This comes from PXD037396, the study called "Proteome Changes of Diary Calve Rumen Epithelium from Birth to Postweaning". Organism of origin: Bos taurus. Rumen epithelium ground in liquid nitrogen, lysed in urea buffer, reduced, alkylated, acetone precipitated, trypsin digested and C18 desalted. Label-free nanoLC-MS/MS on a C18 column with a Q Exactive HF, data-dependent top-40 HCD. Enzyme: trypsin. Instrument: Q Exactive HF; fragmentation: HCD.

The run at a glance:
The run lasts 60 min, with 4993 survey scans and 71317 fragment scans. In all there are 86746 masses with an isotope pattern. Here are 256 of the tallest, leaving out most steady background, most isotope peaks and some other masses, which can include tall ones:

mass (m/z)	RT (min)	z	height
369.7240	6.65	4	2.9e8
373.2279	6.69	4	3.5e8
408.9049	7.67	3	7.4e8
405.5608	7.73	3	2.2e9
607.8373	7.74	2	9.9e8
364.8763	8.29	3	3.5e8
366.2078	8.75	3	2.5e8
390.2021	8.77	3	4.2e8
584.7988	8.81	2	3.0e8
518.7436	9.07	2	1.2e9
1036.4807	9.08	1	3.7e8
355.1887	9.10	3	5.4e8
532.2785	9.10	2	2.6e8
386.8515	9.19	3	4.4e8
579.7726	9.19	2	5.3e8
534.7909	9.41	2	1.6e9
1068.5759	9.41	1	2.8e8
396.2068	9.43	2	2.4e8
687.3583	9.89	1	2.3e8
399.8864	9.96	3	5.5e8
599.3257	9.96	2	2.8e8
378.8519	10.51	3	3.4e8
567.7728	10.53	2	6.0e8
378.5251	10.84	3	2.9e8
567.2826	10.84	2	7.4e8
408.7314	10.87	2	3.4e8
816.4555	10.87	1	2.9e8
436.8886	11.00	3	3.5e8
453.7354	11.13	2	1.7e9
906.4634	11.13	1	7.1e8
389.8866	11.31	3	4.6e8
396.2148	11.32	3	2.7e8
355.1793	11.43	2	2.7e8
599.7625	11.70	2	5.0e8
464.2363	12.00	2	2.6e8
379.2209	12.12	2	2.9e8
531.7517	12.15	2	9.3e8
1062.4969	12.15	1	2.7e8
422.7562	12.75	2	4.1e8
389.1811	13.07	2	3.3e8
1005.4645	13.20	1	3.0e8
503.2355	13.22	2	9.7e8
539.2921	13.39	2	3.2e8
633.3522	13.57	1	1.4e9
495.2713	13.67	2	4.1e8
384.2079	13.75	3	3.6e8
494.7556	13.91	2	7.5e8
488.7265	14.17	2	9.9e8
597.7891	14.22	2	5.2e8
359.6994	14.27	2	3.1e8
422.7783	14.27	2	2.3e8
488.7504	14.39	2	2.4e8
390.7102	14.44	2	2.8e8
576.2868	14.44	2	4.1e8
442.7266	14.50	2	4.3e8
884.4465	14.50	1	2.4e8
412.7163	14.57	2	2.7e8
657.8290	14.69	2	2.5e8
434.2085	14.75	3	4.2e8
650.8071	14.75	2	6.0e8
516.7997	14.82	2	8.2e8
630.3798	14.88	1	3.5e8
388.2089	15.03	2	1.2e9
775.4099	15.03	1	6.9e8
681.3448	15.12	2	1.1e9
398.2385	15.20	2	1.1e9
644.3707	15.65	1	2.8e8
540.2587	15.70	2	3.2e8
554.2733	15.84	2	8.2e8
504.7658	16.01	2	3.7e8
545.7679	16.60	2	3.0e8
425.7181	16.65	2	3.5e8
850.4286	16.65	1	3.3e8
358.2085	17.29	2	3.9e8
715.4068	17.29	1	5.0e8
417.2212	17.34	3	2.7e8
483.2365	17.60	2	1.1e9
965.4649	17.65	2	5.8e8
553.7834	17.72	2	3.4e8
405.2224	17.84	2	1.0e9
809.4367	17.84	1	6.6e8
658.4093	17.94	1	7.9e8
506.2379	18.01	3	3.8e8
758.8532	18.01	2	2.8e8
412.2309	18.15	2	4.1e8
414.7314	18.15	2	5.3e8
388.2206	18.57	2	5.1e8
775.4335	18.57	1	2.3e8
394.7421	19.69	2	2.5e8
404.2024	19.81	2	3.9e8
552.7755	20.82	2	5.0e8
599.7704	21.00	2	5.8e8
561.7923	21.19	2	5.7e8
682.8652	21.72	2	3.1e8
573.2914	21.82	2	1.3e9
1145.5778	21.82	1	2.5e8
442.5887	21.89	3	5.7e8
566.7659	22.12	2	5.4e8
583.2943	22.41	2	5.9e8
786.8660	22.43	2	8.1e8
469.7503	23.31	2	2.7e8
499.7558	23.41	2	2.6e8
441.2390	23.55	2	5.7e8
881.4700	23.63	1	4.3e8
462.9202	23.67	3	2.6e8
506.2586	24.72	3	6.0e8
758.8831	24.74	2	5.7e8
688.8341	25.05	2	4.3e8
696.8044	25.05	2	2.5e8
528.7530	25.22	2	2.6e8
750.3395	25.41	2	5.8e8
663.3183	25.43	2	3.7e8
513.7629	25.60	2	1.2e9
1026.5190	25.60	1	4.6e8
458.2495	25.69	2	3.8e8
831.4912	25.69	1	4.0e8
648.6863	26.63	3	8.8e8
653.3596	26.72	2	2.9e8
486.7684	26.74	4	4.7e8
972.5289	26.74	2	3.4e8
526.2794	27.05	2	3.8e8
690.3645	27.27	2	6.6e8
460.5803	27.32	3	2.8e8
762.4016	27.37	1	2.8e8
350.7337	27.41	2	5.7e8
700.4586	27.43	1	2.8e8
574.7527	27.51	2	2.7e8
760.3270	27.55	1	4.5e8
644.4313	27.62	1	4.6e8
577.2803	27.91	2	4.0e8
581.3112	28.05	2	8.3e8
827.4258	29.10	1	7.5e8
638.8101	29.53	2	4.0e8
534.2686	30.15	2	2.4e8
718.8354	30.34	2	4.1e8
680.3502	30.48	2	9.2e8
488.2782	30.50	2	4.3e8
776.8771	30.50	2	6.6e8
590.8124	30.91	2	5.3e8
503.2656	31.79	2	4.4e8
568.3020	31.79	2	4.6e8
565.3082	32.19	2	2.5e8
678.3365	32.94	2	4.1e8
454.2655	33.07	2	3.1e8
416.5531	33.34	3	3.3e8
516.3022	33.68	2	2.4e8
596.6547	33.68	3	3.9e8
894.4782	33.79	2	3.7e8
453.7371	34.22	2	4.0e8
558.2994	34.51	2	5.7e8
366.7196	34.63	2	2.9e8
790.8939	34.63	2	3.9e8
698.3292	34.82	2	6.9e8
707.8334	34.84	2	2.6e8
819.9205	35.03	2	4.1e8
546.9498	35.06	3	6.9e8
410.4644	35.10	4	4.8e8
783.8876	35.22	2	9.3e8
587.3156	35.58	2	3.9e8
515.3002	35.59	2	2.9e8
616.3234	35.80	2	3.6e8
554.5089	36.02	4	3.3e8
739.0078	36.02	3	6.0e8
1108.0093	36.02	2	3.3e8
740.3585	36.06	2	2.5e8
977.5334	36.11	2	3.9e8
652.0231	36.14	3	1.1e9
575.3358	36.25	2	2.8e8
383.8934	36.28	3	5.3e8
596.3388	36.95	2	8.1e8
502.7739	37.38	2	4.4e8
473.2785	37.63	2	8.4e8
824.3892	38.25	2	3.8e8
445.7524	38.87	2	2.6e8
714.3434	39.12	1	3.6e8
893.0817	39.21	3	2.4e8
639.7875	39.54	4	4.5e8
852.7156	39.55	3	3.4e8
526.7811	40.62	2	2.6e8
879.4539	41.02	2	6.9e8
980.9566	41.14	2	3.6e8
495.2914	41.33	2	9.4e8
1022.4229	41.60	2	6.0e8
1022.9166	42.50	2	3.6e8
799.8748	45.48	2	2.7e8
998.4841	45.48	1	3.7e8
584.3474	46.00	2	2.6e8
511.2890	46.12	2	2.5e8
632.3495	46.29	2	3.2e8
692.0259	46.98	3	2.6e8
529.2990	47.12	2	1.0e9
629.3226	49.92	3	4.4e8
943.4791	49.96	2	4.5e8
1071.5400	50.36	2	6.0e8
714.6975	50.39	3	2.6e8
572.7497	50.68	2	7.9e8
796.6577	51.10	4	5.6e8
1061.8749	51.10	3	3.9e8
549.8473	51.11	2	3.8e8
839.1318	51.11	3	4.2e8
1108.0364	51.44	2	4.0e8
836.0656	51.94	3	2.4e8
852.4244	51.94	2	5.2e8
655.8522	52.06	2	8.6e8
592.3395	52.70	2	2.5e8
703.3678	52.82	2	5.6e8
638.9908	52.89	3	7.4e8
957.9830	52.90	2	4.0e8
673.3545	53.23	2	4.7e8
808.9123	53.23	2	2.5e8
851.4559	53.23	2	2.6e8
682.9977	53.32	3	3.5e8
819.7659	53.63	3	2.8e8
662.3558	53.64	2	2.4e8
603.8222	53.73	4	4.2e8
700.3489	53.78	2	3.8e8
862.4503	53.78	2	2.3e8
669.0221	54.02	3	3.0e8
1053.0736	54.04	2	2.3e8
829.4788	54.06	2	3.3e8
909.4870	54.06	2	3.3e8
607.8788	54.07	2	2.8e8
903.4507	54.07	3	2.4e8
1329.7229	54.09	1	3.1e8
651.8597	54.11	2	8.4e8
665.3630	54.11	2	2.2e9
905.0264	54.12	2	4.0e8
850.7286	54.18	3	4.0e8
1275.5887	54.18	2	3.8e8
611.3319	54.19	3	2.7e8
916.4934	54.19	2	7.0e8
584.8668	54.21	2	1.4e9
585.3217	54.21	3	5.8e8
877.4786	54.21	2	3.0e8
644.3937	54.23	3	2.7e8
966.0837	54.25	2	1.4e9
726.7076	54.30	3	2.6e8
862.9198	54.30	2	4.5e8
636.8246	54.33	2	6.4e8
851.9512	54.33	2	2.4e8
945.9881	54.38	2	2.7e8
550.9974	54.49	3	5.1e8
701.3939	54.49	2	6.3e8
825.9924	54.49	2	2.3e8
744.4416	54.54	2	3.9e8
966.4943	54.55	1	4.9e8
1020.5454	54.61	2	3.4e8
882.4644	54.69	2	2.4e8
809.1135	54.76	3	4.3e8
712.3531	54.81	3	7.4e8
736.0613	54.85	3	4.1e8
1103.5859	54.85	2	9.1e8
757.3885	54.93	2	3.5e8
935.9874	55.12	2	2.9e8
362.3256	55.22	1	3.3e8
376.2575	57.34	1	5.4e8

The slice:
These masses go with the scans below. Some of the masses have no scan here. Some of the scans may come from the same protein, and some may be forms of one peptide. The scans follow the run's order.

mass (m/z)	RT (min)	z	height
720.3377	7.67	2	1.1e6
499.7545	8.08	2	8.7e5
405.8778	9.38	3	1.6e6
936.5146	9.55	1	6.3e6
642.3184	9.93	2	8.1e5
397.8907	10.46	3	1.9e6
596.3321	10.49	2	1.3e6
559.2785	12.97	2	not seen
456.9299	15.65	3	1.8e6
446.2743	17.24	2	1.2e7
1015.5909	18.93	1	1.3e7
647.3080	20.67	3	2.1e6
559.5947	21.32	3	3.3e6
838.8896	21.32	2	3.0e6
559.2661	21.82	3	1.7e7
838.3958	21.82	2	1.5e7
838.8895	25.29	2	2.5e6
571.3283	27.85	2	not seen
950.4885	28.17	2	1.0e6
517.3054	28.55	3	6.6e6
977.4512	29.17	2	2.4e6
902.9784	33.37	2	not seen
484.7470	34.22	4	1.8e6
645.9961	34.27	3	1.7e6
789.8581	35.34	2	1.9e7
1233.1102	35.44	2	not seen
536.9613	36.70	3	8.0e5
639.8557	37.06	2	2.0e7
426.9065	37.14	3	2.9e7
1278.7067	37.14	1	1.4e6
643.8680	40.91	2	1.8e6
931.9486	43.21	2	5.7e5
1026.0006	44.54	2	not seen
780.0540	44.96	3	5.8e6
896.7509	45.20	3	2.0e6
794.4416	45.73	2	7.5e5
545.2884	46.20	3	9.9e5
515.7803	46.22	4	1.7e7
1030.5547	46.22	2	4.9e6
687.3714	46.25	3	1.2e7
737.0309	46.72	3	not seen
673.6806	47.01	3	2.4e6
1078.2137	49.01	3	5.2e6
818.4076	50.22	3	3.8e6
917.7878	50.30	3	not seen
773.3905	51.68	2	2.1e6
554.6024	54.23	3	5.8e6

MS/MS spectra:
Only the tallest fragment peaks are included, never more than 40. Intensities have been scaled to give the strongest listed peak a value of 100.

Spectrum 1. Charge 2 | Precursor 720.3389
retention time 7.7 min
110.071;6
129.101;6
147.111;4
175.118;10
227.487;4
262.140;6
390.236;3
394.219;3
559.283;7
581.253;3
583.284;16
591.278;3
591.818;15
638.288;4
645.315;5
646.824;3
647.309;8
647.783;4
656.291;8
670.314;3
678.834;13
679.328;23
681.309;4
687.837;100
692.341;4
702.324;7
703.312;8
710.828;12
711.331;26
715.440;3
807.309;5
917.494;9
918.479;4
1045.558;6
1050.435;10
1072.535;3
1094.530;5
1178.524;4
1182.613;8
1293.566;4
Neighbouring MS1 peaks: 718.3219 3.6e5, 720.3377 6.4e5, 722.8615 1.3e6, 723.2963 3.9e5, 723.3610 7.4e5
Proposed sequence: SSGNPLNDKDKDK with a sodium ion in place of a proton (+21.982 Da); the site is not settled
P(correct): 0.90
Source protein: Basigin (BSG, F6RFP6)
Annotated peaks: 129.101 is y(1)-18, 147.111 is y(1), 262.140 is y(2), 390.236 is y(3), 581.253 is b(11)-17(2+), 638.288 is b(12)-18(2+), 670.314 is b(7), 711.331 is p-18(2+), 807.309 is b(8), 1050.435 is b(10), 1094.530 is y(9), 1178.524 is b(11), 1293.566 is b(12)

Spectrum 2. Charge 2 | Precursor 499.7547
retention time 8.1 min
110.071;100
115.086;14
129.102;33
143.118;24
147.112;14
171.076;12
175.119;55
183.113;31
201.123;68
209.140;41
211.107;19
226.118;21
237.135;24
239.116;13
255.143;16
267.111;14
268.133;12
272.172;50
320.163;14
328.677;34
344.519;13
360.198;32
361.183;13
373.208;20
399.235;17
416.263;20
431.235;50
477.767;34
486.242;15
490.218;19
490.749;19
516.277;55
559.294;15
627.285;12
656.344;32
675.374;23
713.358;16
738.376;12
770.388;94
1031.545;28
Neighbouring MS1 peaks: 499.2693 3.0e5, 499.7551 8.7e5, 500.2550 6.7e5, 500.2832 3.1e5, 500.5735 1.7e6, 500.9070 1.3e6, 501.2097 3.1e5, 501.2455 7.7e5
Proposed sequence: EVGGPQAGGAR
P(correct): 0.99
Source protein: Tankyrase 1 binding protein 1 (TNKS1BP1, A0A3Q1N4H7)
Annotated peaks: 175.119 is y(1), 201.123 is a(2), 211.107 is b(2)-18, 226.118 is internal-PQ, 320.163 is y(7)-17(2+), 328.677 is y(7)(2+), 360.198 is y(4), 431.235 is y(5), 490.749 is p-18(2+), 559.294 is y(6), 656.344 is y(7), 770.388 is y(9)

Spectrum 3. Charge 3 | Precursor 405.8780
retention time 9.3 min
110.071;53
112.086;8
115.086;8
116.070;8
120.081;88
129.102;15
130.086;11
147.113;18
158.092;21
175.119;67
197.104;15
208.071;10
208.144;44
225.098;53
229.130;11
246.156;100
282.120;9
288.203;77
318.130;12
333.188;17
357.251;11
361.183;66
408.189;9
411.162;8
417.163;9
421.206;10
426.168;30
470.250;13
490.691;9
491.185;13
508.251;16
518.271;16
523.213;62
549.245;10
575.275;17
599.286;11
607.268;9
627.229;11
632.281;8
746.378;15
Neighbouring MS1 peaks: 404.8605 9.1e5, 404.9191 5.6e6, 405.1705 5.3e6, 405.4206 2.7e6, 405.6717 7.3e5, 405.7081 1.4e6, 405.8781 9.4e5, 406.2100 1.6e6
Proposed sequence: VRDFVEHSAR
P(correct): 0.99
Source protein: Phosphoenolpyruvate carboxykinase [GTP], mitochondrial (PCK2, F1MDS3)
Annotated peaks: 110.071 is imm. H, 112.086 is imm. R-17, 120.081 is b(2)-17(2+), 158.092 is y(1)-17, 175.119 is y(1), 197.104 is internal-HS-28, 225.098 is internal-HS, 229.130 is y(2)-17, 246.156 is y(2), 333.188 is y(3), 470.250 is y(4), 518.271 is b(4), 599.286 is y(5), 746.378 is b(6)

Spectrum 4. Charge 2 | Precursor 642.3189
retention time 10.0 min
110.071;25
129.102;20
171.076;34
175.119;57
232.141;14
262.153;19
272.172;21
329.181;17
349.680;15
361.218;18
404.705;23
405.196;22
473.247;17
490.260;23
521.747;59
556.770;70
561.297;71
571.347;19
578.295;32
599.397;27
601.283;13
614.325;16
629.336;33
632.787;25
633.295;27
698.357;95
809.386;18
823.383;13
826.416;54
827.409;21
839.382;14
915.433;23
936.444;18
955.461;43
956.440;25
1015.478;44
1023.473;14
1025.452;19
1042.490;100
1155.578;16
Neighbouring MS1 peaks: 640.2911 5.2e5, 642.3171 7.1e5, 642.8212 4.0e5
Proposed sequence: GALSEQHAEVSR
P(correct): 0.99
Source protein: BICD cargo adaptor 2 (BICD2, G3N3P0)
Annotated peaks: 110.071 is imm. H, 175.119 is y(1), 262.153 is y(2), 329.181 is b(4), 349.680 is y(6)(2+), 361.218 is y(3), 404.705 is y(7)-18(2+), 405.196 is y(7)-17(2+), 490.260 is y(4), 521.747 is y(9)(2+), 561.297 is y(5), 578.295 is y(10)(2+), 698.357 is y(6), 809.386 is y(7)-17, 826.416 is y(7), 955.461 is y(8), 1025.452 is y(9)-17, 1042.490 is y(9), 1155.578 is y(10)

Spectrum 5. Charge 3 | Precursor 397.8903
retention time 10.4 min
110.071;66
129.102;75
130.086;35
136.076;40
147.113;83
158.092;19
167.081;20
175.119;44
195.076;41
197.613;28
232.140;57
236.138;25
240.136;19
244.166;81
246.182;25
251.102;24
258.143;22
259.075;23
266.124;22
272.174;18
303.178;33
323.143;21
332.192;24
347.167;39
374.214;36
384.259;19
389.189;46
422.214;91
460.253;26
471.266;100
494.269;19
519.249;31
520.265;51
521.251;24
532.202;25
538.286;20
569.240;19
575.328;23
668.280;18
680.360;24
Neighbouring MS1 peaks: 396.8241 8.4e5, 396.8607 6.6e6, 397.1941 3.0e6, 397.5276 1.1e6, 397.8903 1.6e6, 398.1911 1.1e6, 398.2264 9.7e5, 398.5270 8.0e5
Proposed sequence: AAIHTVQPAAGR
P(correct): 0.99
Source protein: EPS8 like 1 (EPS8L1, A0ABI0P7P4)
Annotated peaks: 110.071 is imm. H, 158.092 is y(1)-17, 175.119 is y(1), 232.140 is y(2), 236.138 is y(5)(2+), 240.136 is internal-PAA, 303.178 is y(3), 374.214 is y(4), 471.266 is y(5), 494.269 is b(5), 575.328 is b(6)-18

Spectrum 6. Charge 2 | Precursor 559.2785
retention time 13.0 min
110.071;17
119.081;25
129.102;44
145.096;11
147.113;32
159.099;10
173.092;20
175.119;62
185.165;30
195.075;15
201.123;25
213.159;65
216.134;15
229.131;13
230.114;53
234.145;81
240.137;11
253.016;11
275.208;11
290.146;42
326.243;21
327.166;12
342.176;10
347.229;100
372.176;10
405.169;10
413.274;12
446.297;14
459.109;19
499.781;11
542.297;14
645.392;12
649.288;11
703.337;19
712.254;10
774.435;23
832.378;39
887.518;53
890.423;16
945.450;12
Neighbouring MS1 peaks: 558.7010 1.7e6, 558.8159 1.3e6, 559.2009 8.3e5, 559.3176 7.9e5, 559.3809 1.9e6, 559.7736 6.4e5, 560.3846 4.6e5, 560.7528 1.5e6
Proposed sequence: TAIEEAQAER
P(correct): 0.90
Source protein: procollagen-proline 3-dioxygenase (P3H1, A4FUY3)
Annotated peaks: 145.096 is a(2), 173.092 is b(2), 175.119 is y(1), 703.337 is y(6), 832.378 is y(7)

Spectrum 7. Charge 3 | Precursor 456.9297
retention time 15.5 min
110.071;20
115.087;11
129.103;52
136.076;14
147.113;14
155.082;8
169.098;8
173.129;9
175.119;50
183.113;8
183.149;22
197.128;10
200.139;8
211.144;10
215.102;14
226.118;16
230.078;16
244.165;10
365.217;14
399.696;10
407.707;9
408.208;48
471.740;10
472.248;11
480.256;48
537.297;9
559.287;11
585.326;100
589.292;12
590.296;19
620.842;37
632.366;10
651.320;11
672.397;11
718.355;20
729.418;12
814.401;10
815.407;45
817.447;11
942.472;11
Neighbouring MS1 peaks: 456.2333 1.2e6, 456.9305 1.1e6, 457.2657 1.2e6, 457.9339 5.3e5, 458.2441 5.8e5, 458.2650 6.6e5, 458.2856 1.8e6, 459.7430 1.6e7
Proposed sequence: KAPLPFRPASER
P(correct): 0.90
Source protein: Tankyrase 1 binding protein 1 (TNKS1BP1, A0A3Q1N4H7)
Annotated peaks: 175.119 is y(1), 183.113 is b(2)-17, 197.128 is b(4)-17(2+), 200.139 is b(2), 471.740 is y(8)-17(2+), 480.256 is y(8)(2+), 559.287 is y(5), 585.326 is y(10)(2+), 620.842 is y(11)(2+), 942.472 is y(8)-17

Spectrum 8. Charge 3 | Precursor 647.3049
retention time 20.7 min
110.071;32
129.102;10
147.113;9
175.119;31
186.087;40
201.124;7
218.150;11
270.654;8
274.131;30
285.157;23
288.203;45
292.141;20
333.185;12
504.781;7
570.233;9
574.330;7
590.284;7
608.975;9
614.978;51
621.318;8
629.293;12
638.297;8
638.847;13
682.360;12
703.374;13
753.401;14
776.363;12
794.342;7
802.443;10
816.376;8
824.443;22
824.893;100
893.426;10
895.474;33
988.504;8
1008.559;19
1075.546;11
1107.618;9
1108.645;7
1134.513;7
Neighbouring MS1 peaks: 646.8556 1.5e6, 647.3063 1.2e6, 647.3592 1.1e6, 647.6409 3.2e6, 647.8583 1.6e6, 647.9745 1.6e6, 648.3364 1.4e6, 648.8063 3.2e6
Proposed sequence: GPHPGGFRPSTWSQDASR
P(correct): 0.90
Source protein: Tankyrase 1 binding protein 1 (TNKS1BP1, A0A3Q1N4H7)
Annotated peaks: 110.071 is imm. H, 175.119 is y(1), 274.131 is b(3)-18, 292.141 is b(3), 333.185 is y(3), 776.363 is y(14)(2+), 816.376 is y(15)-17(2+), 824.893 is y(15)(2+), 893.426 is y(16)(2+), 1134.513 is y(10)

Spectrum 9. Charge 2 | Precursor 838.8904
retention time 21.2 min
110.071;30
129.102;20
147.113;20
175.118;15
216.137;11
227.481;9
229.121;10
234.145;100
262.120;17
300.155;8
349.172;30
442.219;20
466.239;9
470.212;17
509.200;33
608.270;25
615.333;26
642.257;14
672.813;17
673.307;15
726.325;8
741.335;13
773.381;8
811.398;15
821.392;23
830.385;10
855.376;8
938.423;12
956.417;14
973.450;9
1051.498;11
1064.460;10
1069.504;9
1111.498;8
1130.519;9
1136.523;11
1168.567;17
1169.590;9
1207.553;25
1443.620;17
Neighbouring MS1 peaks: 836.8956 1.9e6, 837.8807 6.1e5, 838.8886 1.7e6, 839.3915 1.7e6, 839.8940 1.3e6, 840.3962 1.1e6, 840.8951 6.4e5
Proposed sequence: FNAHGDVNTIVC[Carbamidomethyl]N[Deamidated]SK
P(correct): 0.99
Source protein: Galectin-1 (LGALS1, P11116)
Annotated peaks: 110.071 is imm. H, 129.102 is y(1)-18, 147.113 is y(1), 216.137 is y(2)-18, 234.145 is y(2), 262.120 is b(2), 349.172 is y(3), 442.219 is a(4), 470.212 is b(4), 509.200 is y(4), 608.270 is y(5), 642.257 is b(6), 672.813 is y(12)(2+), 741.335 is b(7), 830.385 is p-17(2+), 855.376 is b(8), 938.423 is b(9)-18, 956.417 is b(9), 1051.498 is b(10)-18, 1069.504 is b(10), 1168.567 is b(11), 1207.553 is y(11), 1443.620 is b(13)

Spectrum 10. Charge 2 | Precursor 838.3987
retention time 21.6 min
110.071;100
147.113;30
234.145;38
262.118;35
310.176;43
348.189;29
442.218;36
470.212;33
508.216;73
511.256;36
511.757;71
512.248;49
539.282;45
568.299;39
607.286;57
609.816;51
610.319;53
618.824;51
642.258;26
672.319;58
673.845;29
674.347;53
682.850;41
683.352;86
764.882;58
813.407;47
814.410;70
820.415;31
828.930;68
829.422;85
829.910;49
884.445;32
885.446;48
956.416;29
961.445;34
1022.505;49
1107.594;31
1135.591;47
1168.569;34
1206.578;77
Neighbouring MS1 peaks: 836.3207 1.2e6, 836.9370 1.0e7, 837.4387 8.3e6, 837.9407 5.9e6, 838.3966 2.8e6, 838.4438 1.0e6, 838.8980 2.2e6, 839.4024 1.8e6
Against scan 9, this peptide measures about 0.98 Da lighter. The peaks in common include that scan's b(2), b(4), b(6), b(9), b(11), y(1) and y(2). Shifted by that mass, divided by the ion's charge: scan 9's y(3) to 348.189, y(4) to 508.216, y(5) to 607.286, y(11) to 1206.578, y(12)(2+) to 672.319.
Proposed sequence: FNAHGDVNTIVC[Carbamidomethyl]NSK
P(correct): 0.99
Source protein: Galectin-1 (LGALS1, P11116)
Annotated peaks: 110.071 is imm. H, 147.113 is y(1), 234.145 is y(2), 262.118 is b(2), 348.189 is y(3), 442.218 is a(4), 470.212 is b(4), 508.216 is y(4), 607.286 is y(5), 642.258 is b(6), 672.319 is y(12)(2+), 956.416 is b(9), 1168.569 is b(11), 1206.578 is y(11)

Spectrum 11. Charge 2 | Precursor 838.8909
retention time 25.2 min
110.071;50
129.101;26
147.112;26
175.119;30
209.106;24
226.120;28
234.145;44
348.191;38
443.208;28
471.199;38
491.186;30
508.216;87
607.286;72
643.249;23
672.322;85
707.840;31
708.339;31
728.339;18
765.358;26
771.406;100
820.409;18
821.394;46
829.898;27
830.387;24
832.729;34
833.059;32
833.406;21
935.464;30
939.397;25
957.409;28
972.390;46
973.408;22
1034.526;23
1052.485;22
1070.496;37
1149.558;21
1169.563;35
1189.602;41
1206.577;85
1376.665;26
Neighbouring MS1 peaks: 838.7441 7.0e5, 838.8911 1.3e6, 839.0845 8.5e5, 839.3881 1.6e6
Against scan 10, this peptide measures about 0.98 Da heavier. The peaks in common include that scan's y(1), y(2), y(3), y(4), y(5), y(11) and y(12)(2+). Moved by the same mass: that scan's b(4) to 471.199, b(6) to 643.249, b(9) to 957.409, b(11) to 1169.563.
Proposed sequence: FN[Deamidated]AHGDVNTIVC[Carbamidomethyl]NSK
P(correct): 0.98
Source protein: Galectin-1 (LGALS1, P11116)
Annotated peaks: 110.071 is imm. H, 129.101 is y(1)-18, 147.112 is y(1), 234.145 is y(2), 348.191 is y(3), 471.199 is b(4), 491.186 is y(4)-17, 508.216 is y(4), 607.286 is y(5), 643.249 is b(6), 672.322 is y(12)(2+), 707.840 is y(13)(2+), 708.339 is y(13)(2+) iso1, 765.358 is y(14)(2+), 829.898 is p-18(2+), 830.387 is p-17(2+), 935.464 is y(8), 939.397 is b(9)-18, 957.409 is b(9), 1034.526 is y(9), 1052.485 is b(10)-18, 1070.496 is b(10), 1149.558 is y(10), 1169.563 is b(11), 1206.577 is y(11)

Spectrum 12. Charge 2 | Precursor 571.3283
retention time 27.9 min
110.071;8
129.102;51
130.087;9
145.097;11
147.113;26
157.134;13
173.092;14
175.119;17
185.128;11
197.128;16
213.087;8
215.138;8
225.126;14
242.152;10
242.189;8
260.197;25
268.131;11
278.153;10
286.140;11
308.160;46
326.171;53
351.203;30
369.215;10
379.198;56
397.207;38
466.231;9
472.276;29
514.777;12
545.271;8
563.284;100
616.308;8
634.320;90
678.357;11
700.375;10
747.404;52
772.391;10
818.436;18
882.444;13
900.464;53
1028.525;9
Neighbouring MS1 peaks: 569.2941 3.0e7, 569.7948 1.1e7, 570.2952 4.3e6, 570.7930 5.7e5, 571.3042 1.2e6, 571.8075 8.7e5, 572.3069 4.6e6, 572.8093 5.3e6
Proposed sequence: LKEDALPDLK
P(correct): 0.99
Source protein: Basigin (BSG, F6RFP6)
Annotated peaks: 129.102 is y(1)-18, 130.087 is y(1)-17, 147.113 is y(1), 242.189 is b(2), 260.197 is y(2), 472.276 is y(4), 514.777 is y(9)(2+), 882.444 is b(8), 900.464 is y(8)

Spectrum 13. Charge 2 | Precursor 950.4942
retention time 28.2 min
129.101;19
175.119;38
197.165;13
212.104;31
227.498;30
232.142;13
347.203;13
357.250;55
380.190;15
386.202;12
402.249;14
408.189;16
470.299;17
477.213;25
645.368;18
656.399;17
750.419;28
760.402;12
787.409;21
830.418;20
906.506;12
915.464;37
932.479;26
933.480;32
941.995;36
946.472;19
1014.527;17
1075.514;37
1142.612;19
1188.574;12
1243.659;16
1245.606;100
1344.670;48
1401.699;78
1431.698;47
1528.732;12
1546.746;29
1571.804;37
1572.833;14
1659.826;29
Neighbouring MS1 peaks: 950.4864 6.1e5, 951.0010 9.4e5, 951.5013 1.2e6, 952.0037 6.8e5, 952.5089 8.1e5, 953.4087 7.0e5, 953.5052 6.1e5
Proposed sequence: ASAVGIGTTQVQQQEGLGR
P(correct): 0.99
Source protein: MICOS complex subunit MIC60 (IMMT, F1MXX0)
Annotated peaks: 175.119 is y(1), 212.104 is b(3)-18, 232.142 is y(2), 386.202 is b(5), 402.249 is y(4), 787.409 is y(7), 915.464 is y(8), 941.995 is p-17(2+), 1014.527 is y(9), 1142.612 is y(10), 1243.659 is y(11), 1344.670 is y(12), 1401.699 is y(13), 1571.804 is y(15)

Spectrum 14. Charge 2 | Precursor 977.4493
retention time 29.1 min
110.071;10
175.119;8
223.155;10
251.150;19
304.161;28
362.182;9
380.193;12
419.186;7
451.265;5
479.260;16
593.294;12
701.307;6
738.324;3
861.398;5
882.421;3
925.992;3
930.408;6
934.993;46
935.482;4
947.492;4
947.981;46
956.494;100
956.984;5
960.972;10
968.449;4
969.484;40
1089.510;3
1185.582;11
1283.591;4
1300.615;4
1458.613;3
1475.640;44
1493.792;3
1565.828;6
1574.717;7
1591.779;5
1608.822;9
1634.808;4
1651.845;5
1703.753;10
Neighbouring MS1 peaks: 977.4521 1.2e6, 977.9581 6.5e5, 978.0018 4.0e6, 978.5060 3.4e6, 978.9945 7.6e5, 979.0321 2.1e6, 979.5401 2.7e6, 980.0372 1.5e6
Proposed sequence: HLEVPC[Carbamidomethyl]ELDSETSQGPR
P(correct): 0.90
Source protein: Tankyrase 1 binding protein 1 (TNKS1BP1, A0A3Q1N4H7)
Annotated peaks: 110.071 is imm. H, 175.119 is y(1), 223.155 is a(2), 251.150 is b(2), 362.182 is b(3)-18, 380.193 is b(3), 451.265 is a(4), 479.260 is b(4), 738.324 is y(13)(2+), 861.398 is y(8), 968.449 is p-18(2+), 1089.510 is y(10), 1458.613 is y(13)-17, 1475.640 is y(13), 1574.717 is y(14), 1703.753 is y(15)

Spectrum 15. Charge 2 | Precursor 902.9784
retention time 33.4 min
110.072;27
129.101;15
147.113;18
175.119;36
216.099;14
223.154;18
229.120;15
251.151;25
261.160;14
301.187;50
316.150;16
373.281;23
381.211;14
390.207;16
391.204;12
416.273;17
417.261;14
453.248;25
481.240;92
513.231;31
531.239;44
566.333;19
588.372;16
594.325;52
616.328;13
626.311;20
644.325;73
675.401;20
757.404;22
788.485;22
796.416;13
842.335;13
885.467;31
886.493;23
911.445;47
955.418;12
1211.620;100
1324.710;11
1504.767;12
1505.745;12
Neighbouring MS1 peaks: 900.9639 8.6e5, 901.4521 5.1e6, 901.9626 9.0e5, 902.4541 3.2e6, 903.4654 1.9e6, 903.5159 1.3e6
Proposed sequence: TELHIPNVDLKEDPGK
P(correct): 0.90
Source protein: Basigin (BSG, F6RFP6)
Annotated peaks: 110.072 is imm. H, 129.101 is y(1)-18, 147.113 is y(1), 301.187 is y(3), 453.248 is a(4), 481.240 is b(4), 566.333 is a(5), 594.325 is b(5), 1211.620 is y(11), 1324.710 is y(12), 1504.767 is b(13)

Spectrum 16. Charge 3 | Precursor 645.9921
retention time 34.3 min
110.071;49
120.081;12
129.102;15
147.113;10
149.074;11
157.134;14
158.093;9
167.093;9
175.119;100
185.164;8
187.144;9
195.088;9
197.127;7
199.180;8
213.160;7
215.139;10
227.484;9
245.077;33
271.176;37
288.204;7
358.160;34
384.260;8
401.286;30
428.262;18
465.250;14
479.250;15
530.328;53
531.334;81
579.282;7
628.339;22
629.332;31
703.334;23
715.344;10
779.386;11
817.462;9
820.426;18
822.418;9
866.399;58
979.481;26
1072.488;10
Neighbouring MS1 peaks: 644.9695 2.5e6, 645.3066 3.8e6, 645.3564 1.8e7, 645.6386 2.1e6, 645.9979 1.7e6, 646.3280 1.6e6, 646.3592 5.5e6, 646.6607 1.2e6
Proposed sequence: ALGHGVDLGHIYGDNLER
P(correct): 0.90
Source protein: Prostaglandin G/H synthase 1 (PTGS1, O62664)
Annotated peaks: 110.071 is imm. H, 157.134 is a(2), 158.093 is y(1)-17, 175.119 is y(1), 479.250 is b(10)(2+), 703.334 is y(6), 779.386 is y(14)(2+), 820.426 is b(9), 866.399 is y(7), 979.481 is y(8)

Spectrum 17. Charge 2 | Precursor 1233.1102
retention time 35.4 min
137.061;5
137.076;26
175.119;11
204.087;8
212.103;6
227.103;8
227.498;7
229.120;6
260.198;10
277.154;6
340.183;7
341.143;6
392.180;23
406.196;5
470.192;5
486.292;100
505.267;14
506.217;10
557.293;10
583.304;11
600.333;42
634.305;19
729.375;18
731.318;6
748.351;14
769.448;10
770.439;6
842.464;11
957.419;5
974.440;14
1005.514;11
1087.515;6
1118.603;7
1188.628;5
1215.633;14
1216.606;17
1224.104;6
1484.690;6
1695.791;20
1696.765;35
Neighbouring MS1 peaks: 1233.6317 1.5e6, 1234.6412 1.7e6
Proposed sequence: VLKEDALPDLKTEYEVDSEDR at M+1
P(correct): 0.60
Runners-up: another sequence or form 0.40
Source protein: Basigin (BSG, F6RFP6), if the peptide is right
Annotated peaks: 175.119 is y(1), 506.217 is y(4), 769.448 is b(7), 1224.104 is p-17(2+), 1695.791 is y(14)

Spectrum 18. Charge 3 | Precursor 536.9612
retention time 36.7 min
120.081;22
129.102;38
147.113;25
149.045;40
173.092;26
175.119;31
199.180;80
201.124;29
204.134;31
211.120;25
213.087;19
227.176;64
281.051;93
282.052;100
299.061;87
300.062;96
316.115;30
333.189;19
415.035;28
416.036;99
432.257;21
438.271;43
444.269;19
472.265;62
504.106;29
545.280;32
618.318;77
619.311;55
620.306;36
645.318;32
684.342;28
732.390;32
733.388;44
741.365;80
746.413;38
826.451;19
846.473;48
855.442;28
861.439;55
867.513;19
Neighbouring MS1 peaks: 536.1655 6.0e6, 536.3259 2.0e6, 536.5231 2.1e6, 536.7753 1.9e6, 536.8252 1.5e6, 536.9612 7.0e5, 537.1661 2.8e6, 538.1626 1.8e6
Proposed sequence: LLC[Carbamidomethyl]VLFDLLVNC[Carbamidomethyl]K at M+2
P(correct): 0.55
Runners-up: another sequence or form 0.45
Source protein: HEAT repeat-containing protein 1 (HEATR1, F1MDU9), if the peptide is right
Annotated peaks: 120.081 is imm. F, 129.102 is y(1)-18, 147.113 is y(1), 199.180 is a(2), 227.176 is b(2), 746.413 is b(6), 861.439 is b(7)

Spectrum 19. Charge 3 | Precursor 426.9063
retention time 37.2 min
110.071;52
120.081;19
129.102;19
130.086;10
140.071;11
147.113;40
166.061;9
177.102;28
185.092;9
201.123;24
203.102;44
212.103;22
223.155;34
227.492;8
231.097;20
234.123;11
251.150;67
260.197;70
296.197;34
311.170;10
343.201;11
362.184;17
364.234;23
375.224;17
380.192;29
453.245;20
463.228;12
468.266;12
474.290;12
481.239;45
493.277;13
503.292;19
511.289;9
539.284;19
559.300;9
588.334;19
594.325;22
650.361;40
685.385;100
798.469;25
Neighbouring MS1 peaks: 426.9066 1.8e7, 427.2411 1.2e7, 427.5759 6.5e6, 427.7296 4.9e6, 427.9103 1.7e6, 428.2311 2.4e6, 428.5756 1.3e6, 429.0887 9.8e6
Against scan 15, the neutral mass is about 526.25 Da lighter. Recurring here: scan 15's b(4), b(5) and y(1). Moved by the same mass: scan 15's y(11) to 685.385 (y(6) here), y(12) to 798.469 (y(7) here).
Proposed sequence: TELHIPNVDLK
P(correct): 0.99
Source protein: Basigin (BSG, F6RFP6)
Annotated peaks: 110.071 is imm. H, 129.102 is y(1)-18, 130.086 is y(1)-17, 147.113 is y(1), 203.102 is a(2), 212.103 is internal-PN, 223.155 is internal-LH-28, 231.097 is b(2), 251.150 is internal-LH, 260.197 is y(2), 311.170 is internal-PNV, 343.201 is y(6)(2+), 362.184 is internal-ELH-18, 364.234 is internal-LHI, 375.224 is y(3), 380.192 is internal-ELH, 453.245 is a(4), 463.228 is b(4)-18, 468.266 is y(8)(2+), 474.290 is y(4), 481.239 is b(4), 493.277 is internal-ELHI, 539.284 is internal-PNVDL, 588.334 is y(5), 594.325 is b(5), 685.385 is y(6), 798.469 is y(7)

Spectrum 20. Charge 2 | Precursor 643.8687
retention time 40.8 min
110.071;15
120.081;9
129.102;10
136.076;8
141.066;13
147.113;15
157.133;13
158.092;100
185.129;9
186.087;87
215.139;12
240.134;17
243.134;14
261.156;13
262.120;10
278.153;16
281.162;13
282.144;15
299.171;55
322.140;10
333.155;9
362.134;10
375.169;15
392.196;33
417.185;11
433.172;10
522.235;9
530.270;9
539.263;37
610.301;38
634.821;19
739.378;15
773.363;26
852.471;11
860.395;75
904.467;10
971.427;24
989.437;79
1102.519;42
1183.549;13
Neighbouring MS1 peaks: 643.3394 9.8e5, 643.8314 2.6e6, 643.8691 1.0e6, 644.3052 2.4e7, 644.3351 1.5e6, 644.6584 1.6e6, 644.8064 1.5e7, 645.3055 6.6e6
Proposed sequence: VGLLATLQDTQK
P(correct): 0.60
Runners-up: another sequence or form 0.40
Source protein: BICD cargo adaptor 2 (BICD2, G3N3P0), if the peptide is right
Annotated peaks: 129.102 is a(2), 147.113 is y(1), 904.467 is y(8)
Likely also present: NALESYAFNMK (2+), giving 186.087 is b(2), 278.153 is y(2), 299.171 is b(3), 392.196 is y(3), 539.263 is y(4), 610.301 is y(5), 773.363 is y(6), 860.395 is y(7), 989.437 is y(8), 1102.519 is y(9)

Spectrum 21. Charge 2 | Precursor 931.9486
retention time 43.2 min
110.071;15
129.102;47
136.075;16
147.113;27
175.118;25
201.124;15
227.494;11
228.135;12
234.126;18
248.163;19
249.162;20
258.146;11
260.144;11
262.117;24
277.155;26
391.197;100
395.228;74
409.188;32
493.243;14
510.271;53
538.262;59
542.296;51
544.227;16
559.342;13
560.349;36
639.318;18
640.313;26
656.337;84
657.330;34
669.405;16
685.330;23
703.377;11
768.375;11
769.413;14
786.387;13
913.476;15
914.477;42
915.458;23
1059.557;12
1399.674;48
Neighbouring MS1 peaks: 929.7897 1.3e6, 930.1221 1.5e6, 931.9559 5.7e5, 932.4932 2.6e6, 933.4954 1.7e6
Proposed sequence: FGMKPYTSFQELTGEK
P(correct): 0.60
Runners-up: another sequence or form 0.40
Source protein: Prostaglandin G/H synthase 1 (PTGS1, O62664), if the peptide is right
Annotated peaks: 129.102 is y(1)-18, 136.075 is imm. Y, 147.113 is y(1), 258.146 is y(2)-18, 786.387 is y(7)-18, 1399.674 is y(12)

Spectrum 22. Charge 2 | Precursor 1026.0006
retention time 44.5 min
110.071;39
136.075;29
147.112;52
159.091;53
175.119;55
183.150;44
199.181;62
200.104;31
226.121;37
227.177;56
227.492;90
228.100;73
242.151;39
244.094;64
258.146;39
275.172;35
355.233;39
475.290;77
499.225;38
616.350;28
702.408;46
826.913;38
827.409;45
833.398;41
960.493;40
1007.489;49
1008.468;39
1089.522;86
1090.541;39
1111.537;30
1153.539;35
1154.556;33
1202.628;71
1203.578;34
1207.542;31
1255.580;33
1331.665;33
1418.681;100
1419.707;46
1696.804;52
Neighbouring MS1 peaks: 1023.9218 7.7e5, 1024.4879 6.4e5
Proposed sequence: LLQDYSELEEENISLQK
P(correct): 0.90
Source protein: BICD cargo adaptor 2 (BICD2, G3N3P0)
Annotated peaks: 136.075 is imm. Y, 147.112 is y(1), 199.181 is a(2), 227.177 is b(2), 242.151 is internal-LQ, 244.094 is internal-QD, 258.146 is y(2)-17, 275.172 is y(2), 355.233 is b(3), 475.290 is y(4), 702.408 is y(6), 960.493 is y(8), 1089.522 is y(9), 1202.628 is y(10), 1331.665 is y(11), 1418.681 is y(12), 1696.804 is y(14)

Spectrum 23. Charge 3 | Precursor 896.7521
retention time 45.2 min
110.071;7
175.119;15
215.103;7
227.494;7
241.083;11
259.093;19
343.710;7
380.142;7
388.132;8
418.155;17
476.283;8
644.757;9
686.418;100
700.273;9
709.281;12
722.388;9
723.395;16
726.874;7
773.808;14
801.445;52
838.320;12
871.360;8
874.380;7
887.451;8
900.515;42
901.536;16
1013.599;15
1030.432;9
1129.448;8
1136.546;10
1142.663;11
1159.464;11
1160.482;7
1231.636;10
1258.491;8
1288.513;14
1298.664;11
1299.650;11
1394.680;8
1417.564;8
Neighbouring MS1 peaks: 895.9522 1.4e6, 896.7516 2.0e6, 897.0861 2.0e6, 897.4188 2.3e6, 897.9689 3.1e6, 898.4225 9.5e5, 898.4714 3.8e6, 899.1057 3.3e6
Proposed sequence: TGSGDPKEEEEEEEELVDPLTTVR
P(correct): 0.99
Source protein: Cytochrome b-c1 complex subunit 6, mitochondrial (UQCRH, P00126)
Annotated peaks: 175.119 is y(1), 215.103 is internal-VD, 241.083 is internal-EE-18, 259.093 is internal-EE, 343.710 is y(6)(2+), 388.132 is internal-EEE, 418.155 is b(5), 476.283 is y(4), 644.757 is b(12)(2+), 686.418 is y(6), 700.273 is b(13)-18(2+), 709.281 is b(13)(2+), 773.808 is b(14)(2+), 801.445 is y(7), 838.320 is b(15)(2+), 900.515 is y(8), 1013.599 is y(9), 1030.432 is b(10), 1159.464 is b(11), 1288.513 is b(12), 1417.564 is b(13)

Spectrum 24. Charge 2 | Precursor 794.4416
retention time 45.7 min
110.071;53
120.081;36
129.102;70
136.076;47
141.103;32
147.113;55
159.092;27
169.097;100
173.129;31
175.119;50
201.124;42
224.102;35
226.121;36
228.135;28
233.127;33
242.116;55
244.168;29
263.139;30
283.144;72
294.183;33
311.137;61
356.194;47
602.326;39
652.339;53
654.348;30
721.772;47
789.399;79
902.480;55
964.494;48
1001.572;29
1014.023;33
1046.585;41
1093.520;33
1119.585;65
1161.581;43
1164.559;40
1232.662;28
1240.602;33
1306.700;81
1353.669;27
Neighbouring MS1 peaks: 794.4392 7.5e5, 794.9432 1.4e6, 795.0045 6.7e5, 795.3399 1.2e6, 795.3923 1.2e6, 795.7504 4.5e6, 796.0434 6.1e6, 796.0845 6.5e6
Proposed sequence: APLPYSQISGLNSLK
P(correct): 0.90
Source protein: GPI-anchor transamidase component PIGS (PIGS, Q3SZL5)
Annotated peaks: 129.102 is y(1)-18, 136.076 is imm. Y, 141.103 is a(2), 147.113 is y(1), 169.097 is b(2), 1046.585 is y(10), 1306.700 is y(12)

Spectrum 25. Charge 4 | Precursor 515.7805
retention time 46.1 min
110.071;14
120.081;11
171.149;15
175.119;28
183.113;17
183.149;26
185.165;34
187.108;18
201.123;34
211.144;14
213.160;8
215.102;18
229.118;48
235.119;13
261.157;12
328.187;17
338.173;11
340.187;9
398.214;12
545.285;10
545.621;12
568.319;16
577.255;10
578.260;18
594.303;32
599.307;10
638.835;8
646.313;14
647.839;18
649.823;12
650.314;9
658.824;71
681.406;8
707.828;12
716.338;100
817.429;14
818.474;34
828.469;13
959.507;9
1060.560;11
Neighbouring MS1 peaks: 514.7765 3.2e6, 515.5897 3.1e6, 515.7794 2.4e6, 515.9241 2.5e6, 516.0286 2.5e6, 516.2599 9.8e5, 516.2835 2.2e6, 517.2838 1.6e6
Proposed sequence: IDVVPIEPHTMFLGIHGGK
P(correct): 0.99
Source protein: Interleukin-1 receptor antagonist protein (IL1RN, O77482)
Annotated peaks: 110.071 is imm. H, 120.081 is imm. F, 187.108 is y(2)-17, 201.123 is a(2), 229.118 is b(2), 261.157 is y(3), 328.187 is b(3), 340.187 is internal-PIE, 398.214 is y(4), 545.285 is y(15)(3+), 545.621 is y(15)(3+) iso1, 568.319 is y(6), 599.307 is y(11)(2+), 638.835 is y(12)-18(2+), 647.839 is y(12)(2+), 681.406 is y(7), 817.429 is y(15)(2+), 828.469 is y(8), 959.507 is y(9), 1060.560 is y(10)

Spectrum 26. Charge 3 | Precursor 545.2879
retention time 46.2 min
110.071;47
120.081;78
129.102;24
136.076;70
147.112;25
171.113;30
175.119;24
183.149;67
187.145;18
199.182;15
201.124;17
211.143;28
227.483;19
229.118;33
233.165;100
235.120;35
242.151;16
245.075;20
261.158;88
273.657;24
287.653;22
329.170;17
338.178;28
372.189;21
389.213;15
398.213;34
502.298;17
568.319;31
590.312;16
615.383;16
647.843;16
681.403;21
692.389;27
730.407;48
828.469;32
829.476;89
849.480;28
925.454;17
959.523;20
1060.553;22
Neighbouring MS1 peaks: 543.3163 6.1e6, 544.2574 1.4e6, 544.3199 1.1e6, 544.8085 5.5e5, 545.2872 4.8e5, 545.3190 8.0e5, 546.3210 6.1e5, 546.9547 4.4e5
Relative to scan 25, this peptide measures about 426.25 Da lighter. The two peak together, so the shorter may have broken off the longer in the ion source. The peaks in common include scan 25's y(3), y(4), y(6), y(7), y(8), y(9), y(10) and y(12)(2+).
Proposed sequence: PIEPHTMFLGIHGGK
P(correct): 0.99
Source protein: Interleukin-1 receptor antagonist protein (IL1RN, O77482)
Annotated peaks: 110.071 is imm. H, 120.081 is imm. F, 129.102 is y(1)-18, 147.112 is y(1), 171.113 is internal-LG, 183.149 is a(2), 211.143 is b(2), 235.120 is internal-PH, 261.158 is y(3), 287.653 is b(5)(2+), 329.170 is b(6)-18(2+), 338.178 is b(6)(2+), 398.213 is y(4), 568.319 is y(6), 590.312 is y(11)-18(2+), 647.843 is y(12)(2+), 681.403 is y(7), 828.469 is y(8), 959.523 is y(9), 1060.553 is y(10)

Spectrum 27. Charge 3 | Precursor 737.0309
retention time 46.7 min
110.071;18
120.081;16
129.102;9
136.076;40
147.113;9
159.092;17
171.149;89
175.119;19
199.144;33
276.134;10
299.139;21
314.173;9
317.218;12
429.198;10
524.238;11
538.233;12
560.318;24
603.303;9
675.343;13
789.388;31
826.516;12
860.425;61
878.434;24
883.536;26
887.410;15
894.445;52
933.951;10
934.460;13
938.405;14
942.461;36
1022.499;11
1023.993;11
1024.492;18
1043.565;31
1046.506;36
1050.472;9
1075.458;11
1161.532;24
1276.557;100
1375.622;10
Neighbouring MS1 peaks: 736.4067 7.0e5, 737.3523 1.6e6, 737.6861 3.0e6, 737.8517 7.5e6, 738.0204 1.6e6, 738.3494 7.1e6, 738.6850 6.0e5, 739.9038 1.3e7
Proposed sequence: RLEEETEYLN[Deamidated]SQLEDAIR
P(correct): 0.55
Runners-up: RLEEETEYLNSQLEDAIR at M+1 0.10; RLEEETEYLNSQ[Deamidated]LEDAIR 0.05; another sequence or form 0.30
Source protein: BICD cargo adaptor 2 (BICD2, G3N3P0), if the peptide is right
Annotated peaks under the best match: 136.076 is imm. Y, 175.119 is y(1), 603.303 is y(5), 887.410 is b(7), 1046.506 is y(9), 1050.472 is b(8)

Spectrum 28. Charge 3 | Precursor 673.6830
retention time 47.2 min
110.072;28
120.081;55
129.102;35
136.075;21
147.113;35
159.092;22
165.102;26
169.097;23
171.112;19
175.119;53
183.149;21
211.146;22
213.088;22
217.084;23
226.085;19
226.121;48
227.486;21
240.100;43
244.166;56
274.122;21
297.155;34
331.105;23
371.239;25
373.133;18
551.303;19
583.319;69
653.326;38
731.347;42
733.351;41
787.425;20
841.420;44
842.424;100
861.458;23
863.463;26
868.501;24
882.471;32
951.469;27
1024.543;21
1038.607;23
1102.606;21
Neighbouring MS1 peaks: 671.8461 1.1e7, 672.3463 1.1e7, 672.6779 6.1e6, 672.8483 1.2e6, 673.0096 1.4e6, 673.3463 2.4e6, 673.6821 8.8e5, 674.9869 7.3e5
Proposed sequence: SPATAPQPLMAAGELPDVPR at M+1
P(correct): 0.90
Source protein: Tankyrase 1 binding protein 1 (TNKS1BP1, A0A3Q1N4H7)
Annotated peaks: 175.119 is y(1), 274.122 is internal-MAA, 297.155 is internal-APQ, 371.239 is y(3), 583.319 is y(5), 653.326 is b(7), 733.351 is b(8)-17, 863.463 is b(9), 882.471 is y(8), 1024.543 is y(10)

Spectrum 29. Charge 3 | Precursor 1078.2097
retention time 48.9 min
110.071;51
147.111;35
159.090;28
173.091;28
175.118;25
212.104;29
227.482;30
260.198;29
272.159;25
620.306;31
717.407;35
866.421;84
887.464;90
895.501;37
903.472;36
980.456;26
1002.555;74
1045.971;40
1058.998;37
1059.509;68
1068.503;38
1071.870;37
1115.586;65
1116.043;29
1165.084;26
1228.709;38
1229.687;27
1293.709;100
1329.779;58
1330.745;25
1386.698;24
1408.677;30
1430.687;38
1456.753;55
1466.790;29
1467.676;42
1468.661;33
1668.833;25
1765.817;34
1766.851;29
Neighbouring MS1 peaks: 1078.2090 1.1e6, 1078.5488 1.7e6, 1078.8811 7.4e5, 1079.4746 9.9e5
Proposed sequence: TAVIDHHNYDVSDLGQHTLIVADTENLLK at M+1
P(correct): 0.40
Runners-up: TAVIDHHN[Deamidated]YDVSDLGQHTLIVADTENLLK 0.30; TAVIDHHNYDVSDLGQ[Deamidated]HTLIVADTENLLK 0.15; another sequence or form 0.15
Source protein: Dolichyl-diphosphooligosaccharide--protein glycosyltransferase 48 kDa subunit (DDOST, A6QPY0)
Annotated peaks under the best match: 110.071 is imm. H, 147.111 is y(1), 173.091 is b(2), 260.198 is y(2), 272.159 is b(3), 717.407 is y(6), 903.472 is y(8), 1002.555 is y(9), 1058.998 is b(19)(2+), 1059.509 is b(19)(2+) iso1, 1071.870 is p-18(3+), 1165.084 is b(21)(2+), 1228.709 is y(11), 1329.779 is y(12), 1467.676 is b(13), 1765.817 is b(16)

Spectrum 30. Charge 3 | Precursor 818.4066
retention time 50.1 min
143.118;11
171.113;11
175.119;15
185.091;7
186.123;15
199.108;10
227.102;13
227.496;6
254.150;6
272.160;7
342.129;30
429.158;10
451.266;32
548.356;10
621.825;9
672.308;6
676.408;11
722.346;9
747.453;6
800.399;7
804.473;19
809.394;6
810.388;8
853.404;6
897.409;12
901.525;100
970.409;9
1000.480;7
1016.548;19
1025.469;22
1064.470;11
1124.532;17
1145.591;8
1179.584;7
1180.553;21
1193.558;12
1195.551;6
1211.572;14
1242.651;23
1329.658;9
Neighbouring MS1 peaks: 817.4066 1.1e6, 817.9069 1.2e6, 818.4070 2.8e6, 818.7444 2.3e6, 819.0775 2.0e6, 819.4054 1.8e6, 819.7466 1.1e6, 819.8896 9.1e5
Proposed sequence: GLTMLDHEQVSPEDPGAQFLIR
P(correct): 0.99
Source protein: SUMO-activating enzyme subunit 1 (SAE1, A2VE14)
Annotated peaks: 143.118 is a(2), 171.113 is b(2), 175.119 is y(1), 185.091 is internal-SP, 199.108 is internal-PE-28, 227.102 is internal-PE, 254.150 is b(3)-18, 272.160 is b(3), 342.129 is internal-PED, 429.158 is internal-SPED, 451.266 is y(8)(2+), 548.356 is y(4), 621.825 is y(11)(2+), 676.408 is y(5), 747.453 is y(6), 804.473 is y(7), 897.409 is b(8), 901.525 is y(8), 1016.548 is y(9), 1025.469 is b(9), 1124.532 is b(10), 1145.591 is y(10), 1193.558 is b(11)-18, 1211.572 is b(11), 1242.651 is y(11)

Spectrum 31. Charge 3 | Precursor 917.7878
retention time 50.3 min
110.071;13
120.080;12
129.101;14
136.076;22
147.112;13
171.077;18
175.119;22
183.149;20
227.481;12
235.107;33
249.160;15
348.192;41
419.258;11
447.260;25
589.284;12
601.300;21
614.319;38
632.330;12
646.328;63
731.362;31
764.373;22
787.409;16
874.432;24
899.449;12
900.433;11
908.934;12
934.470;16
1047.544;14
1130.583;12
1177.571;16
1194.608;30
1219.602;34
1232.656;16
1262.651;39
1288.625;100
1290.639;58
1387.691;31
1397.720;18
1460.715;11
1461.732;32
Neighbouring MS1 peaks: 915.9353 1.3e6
Proposed sequence: GPP[Oxidation]GRP[Oxidation]GLP[Oxidation]GADGLP[Oxidation]GPP[Oxidation]GTMLM[Oxidation]LPFR
P(correct): 0.10
Runners-up: GP[Oxidation]PGRP[Oxidation]GLP[Oxidation]GADGLP[Oxidation]GPP[Oxidation]GTMLM[Oxidation]LPFR 0.05; GP[Oxidation]P[Oxidation]GRP[Oxidation]GLPGADGLP[Oxidation]GPP[Oxidation]GTMLM[Oxidation]LPFR 0.05; GP[Oxidation]P[Oxidation]GRPGLP[Oxidation]GADGLP[Oxidation]GPP[Oxidation]GTMLM[Oxidation]LPFR 0.05; another sequence or form 0.75
Positional isomers that this scan does not fully resolve.
Source protein: Collagen type V alpha 1 chain (COL5A1, A0AAA9TLZ9), if the peptide is right
Annotated peaks under the best match: 120.080 is imm. F, 175.119 is y(1), 589.284 is b(13)(2+), 646.328 is y(11)(2+), 731.362 is y(13)(2+), 900.433 is y(17)-18(2+), 934.470 is b(10), 1177.571 is b(13), 1194.608 is y(10), 1262.651 is a(14), 1290.639 is b(14), 1397.720 is y(13)-64, 1460.715 is b(16), 1461.732 is y(13)

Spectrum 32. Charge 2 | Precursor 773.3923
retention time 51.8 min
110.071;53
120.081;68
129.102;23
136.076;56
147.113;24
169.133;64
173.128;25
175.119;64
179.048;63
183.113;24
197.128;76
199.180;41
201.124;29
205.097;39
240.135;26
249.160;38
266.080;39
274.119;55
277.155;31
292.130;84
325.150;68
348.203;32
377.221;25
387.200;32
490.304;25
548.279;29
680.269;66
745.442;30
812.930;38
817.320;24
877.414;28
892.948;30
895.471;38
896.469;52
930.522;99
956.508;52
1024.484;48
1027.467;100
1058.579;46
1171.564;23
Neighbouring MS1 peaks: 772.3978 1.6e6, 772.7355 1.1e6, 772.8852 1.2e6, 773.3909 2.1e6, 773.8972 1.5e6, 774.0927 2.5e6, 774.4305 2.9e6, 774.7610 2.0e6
Proposed sequence: [Gln->pyro-Glu]-QVNYQGQMVNLIR
P(correct): 0.90
Runners-up: FGSLLPIHPVMSSC[Carbamidomethyl] at M+1 0.05
More than one peptide fits the precursor and some of the fragments.
Source protein: Calpain-1 catalytic subunit (CAPN1, Q27970)
Annotated peaks under the best match: 136.076 is imm. Y, 175.119 is y(1), 183.113 is a(2), 325.150 is b(3), 745.442 is y(6), 930.522 is y(8), 1058.579 is y(9)

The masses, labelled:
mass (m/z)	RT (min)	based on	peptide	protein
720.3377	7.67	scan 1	SSGNPLNDKDKDK + a sodium ion in place of a proton (+21.982 Da) (site open)	BSG
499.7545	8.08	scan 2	EVGGPQAGGAR	TNKS1BP1
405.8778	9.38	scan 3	VRDFVEHSAR	PCK2
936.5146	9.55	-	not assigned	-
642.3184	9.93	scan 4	GALSEQHAEVSR	BICD2
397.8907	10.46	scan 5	AAIHTVQPAAGR	EPS8L1
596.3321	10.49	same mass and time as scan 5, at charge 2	AAIHTVQPAAGR	EPS8L1
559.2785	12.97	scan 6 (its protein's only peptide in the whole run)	TAIEEAQAER	P3H1 (rests on one peptide)
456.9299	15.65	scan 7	KAPLPFRPASER	TNKS1BP1
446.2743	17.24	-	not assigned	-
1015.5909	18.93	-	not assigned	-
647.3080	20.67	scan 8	GPHPGGFRPSTWSQDASR	TNKS1BP1
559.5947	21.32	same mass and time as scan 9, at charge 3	FNAHGDVNTIVC[Carbamidomethyl]N[Deamidated]SK	LGALS1
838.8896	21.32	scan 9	FNAHGDVNTIVC[Carbamidomethyl]N[Deamidated]SK	LGALS1
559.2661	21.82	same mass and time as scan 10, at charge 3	FNAHGDVNTIVC[Carbamidomethyl]NSK	LGALS1
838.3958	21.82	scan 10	FNAHGDVNTIVC[Carbamidomethyl]NSK	LGALS1
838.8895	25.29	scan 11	FN[Deamidated]AHGDVNTIVC[Carbamidomethyl]NSK	LGALS1
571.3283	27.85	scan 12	LKEDALPDLK	BSG
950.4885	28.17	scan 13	ASAVGIGTTQVQQQEGLGR	IMMT
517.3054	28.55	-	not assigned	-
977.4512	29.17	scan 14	HLEVPC[Carbamidomethyl]ELDSETSQGPR	TNKS1BP1
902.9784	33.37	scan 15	TELHIPNVDLKEDPGK	BSG
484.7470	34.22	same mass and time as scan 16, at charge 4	ALGHGVDLGHIYGDNLER	PTGS1
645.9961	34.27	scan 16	ALGHGVDLGHIYGDNLER	PTGS1
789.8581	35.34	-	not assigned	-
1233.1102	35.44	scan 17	VLKEDALPDLKTEYEVDSEDR at M+1 (uncertain)	BSG, if the peptide is right
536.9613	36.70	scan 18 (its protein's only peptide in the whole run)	LLC[Carbamidomethyl]VLFDLLVNC[Carbamidomethyl]K at M+2 (uncertain)	HEATR1, if the peptide is right (rests on one peptide)
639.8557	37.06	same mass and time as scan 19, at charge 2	TELHIPNVDLK	BSG
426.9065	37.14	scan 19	TELHIPNVDLK	BSG
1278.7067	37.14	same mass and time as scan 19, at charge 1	TELHIPNVDLK	BSG
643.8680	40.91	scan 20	VGLLATLQDTQK (uncertain)	BICD2, if the peptide is right
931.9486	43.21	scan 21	FGMKPYTSFQELTGEK (uncertain)	PTGS1, if the peptide is right
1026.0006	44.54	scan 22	LLQDYSELEEENISLQK	BICD2
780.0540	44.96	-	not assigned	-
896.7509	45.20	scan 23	TGSGDPKEEEEEEEELVDPLTTVR	UQCRH
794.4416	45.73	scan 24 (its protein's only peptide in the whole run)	APLPYSQISGLNSLK	PIGS (rests on one peptide)
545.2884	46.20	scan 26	PIEPHTMFLGIHGGK	IL1RN
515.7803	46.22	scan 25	IDVVPIEPHTMFLGIHGGK	IL1RN
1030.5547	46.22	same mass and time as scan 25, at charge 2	IDVVPIEPHTMFLGIHGGK	IL1RN
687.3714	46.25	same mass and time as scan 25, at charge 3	IDVVPIEPHTMFLGIHGGK	IL1RN
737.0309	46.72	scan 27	RLEEETEYLN[Deamidated]SQLEDAIR (uncertain)	BICD2, if the peptide is right
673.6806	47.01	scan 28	SPATAPQPLMAAGELPDVPR at M+1	TNKS1BP1
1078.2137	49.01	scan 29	TAVIDHHNYDVSDLGQHTLIVADTENLLK at M+1 (modification uncertain)	DDOST
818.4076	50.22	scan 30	GLTMLDHEQVSPEDPGAQFLIR	SAE1
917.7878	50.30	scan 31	GPP[Oxidation]GRP[Oxidation]GLP[Oxidation]GADGLP[Oxidation]GPP[Oxidation]GTMLM[Oxidation]LPFR (only a guess)	COL5A1, if the peptide is right
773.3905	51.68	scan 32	[Gln->pyro-Glu]-QVNYQGQMVNLIR	CAPN1
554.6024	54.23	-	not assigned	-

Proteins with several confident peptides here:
- Scans 1, 12, 15 and 19: 4 peptides of Basigin (BSG, F6RFP6). These scans cover residues 111-120, 216-231 and 300-312 of its 320 residues. Scan 17 may belong here too.
- Scans 2, 7, 8, 14 and 28: 5 peptides of Tankyrase 1 binding protein 1 (TNKS1BP1, A0A3Q1N4H7). These scans cover residues 144-155, 376-395, 842-859, 1153-1163 and 1379-1395 of its 1774 residues.
- Scans 4 and 22: 2 peptides of BICD cargo adaptor 2 (BICD2, G3N3P0). These scans cover residues 177-193 and 371-382 of its 805 residues. Scans 20 and 27 may belong here too.
- Scans 25 and 26: 2 peptides of Interleukin-1 receptor antagonist protein (IL1RN, O77482). These scans cover residues 69-87 of its 174 residues.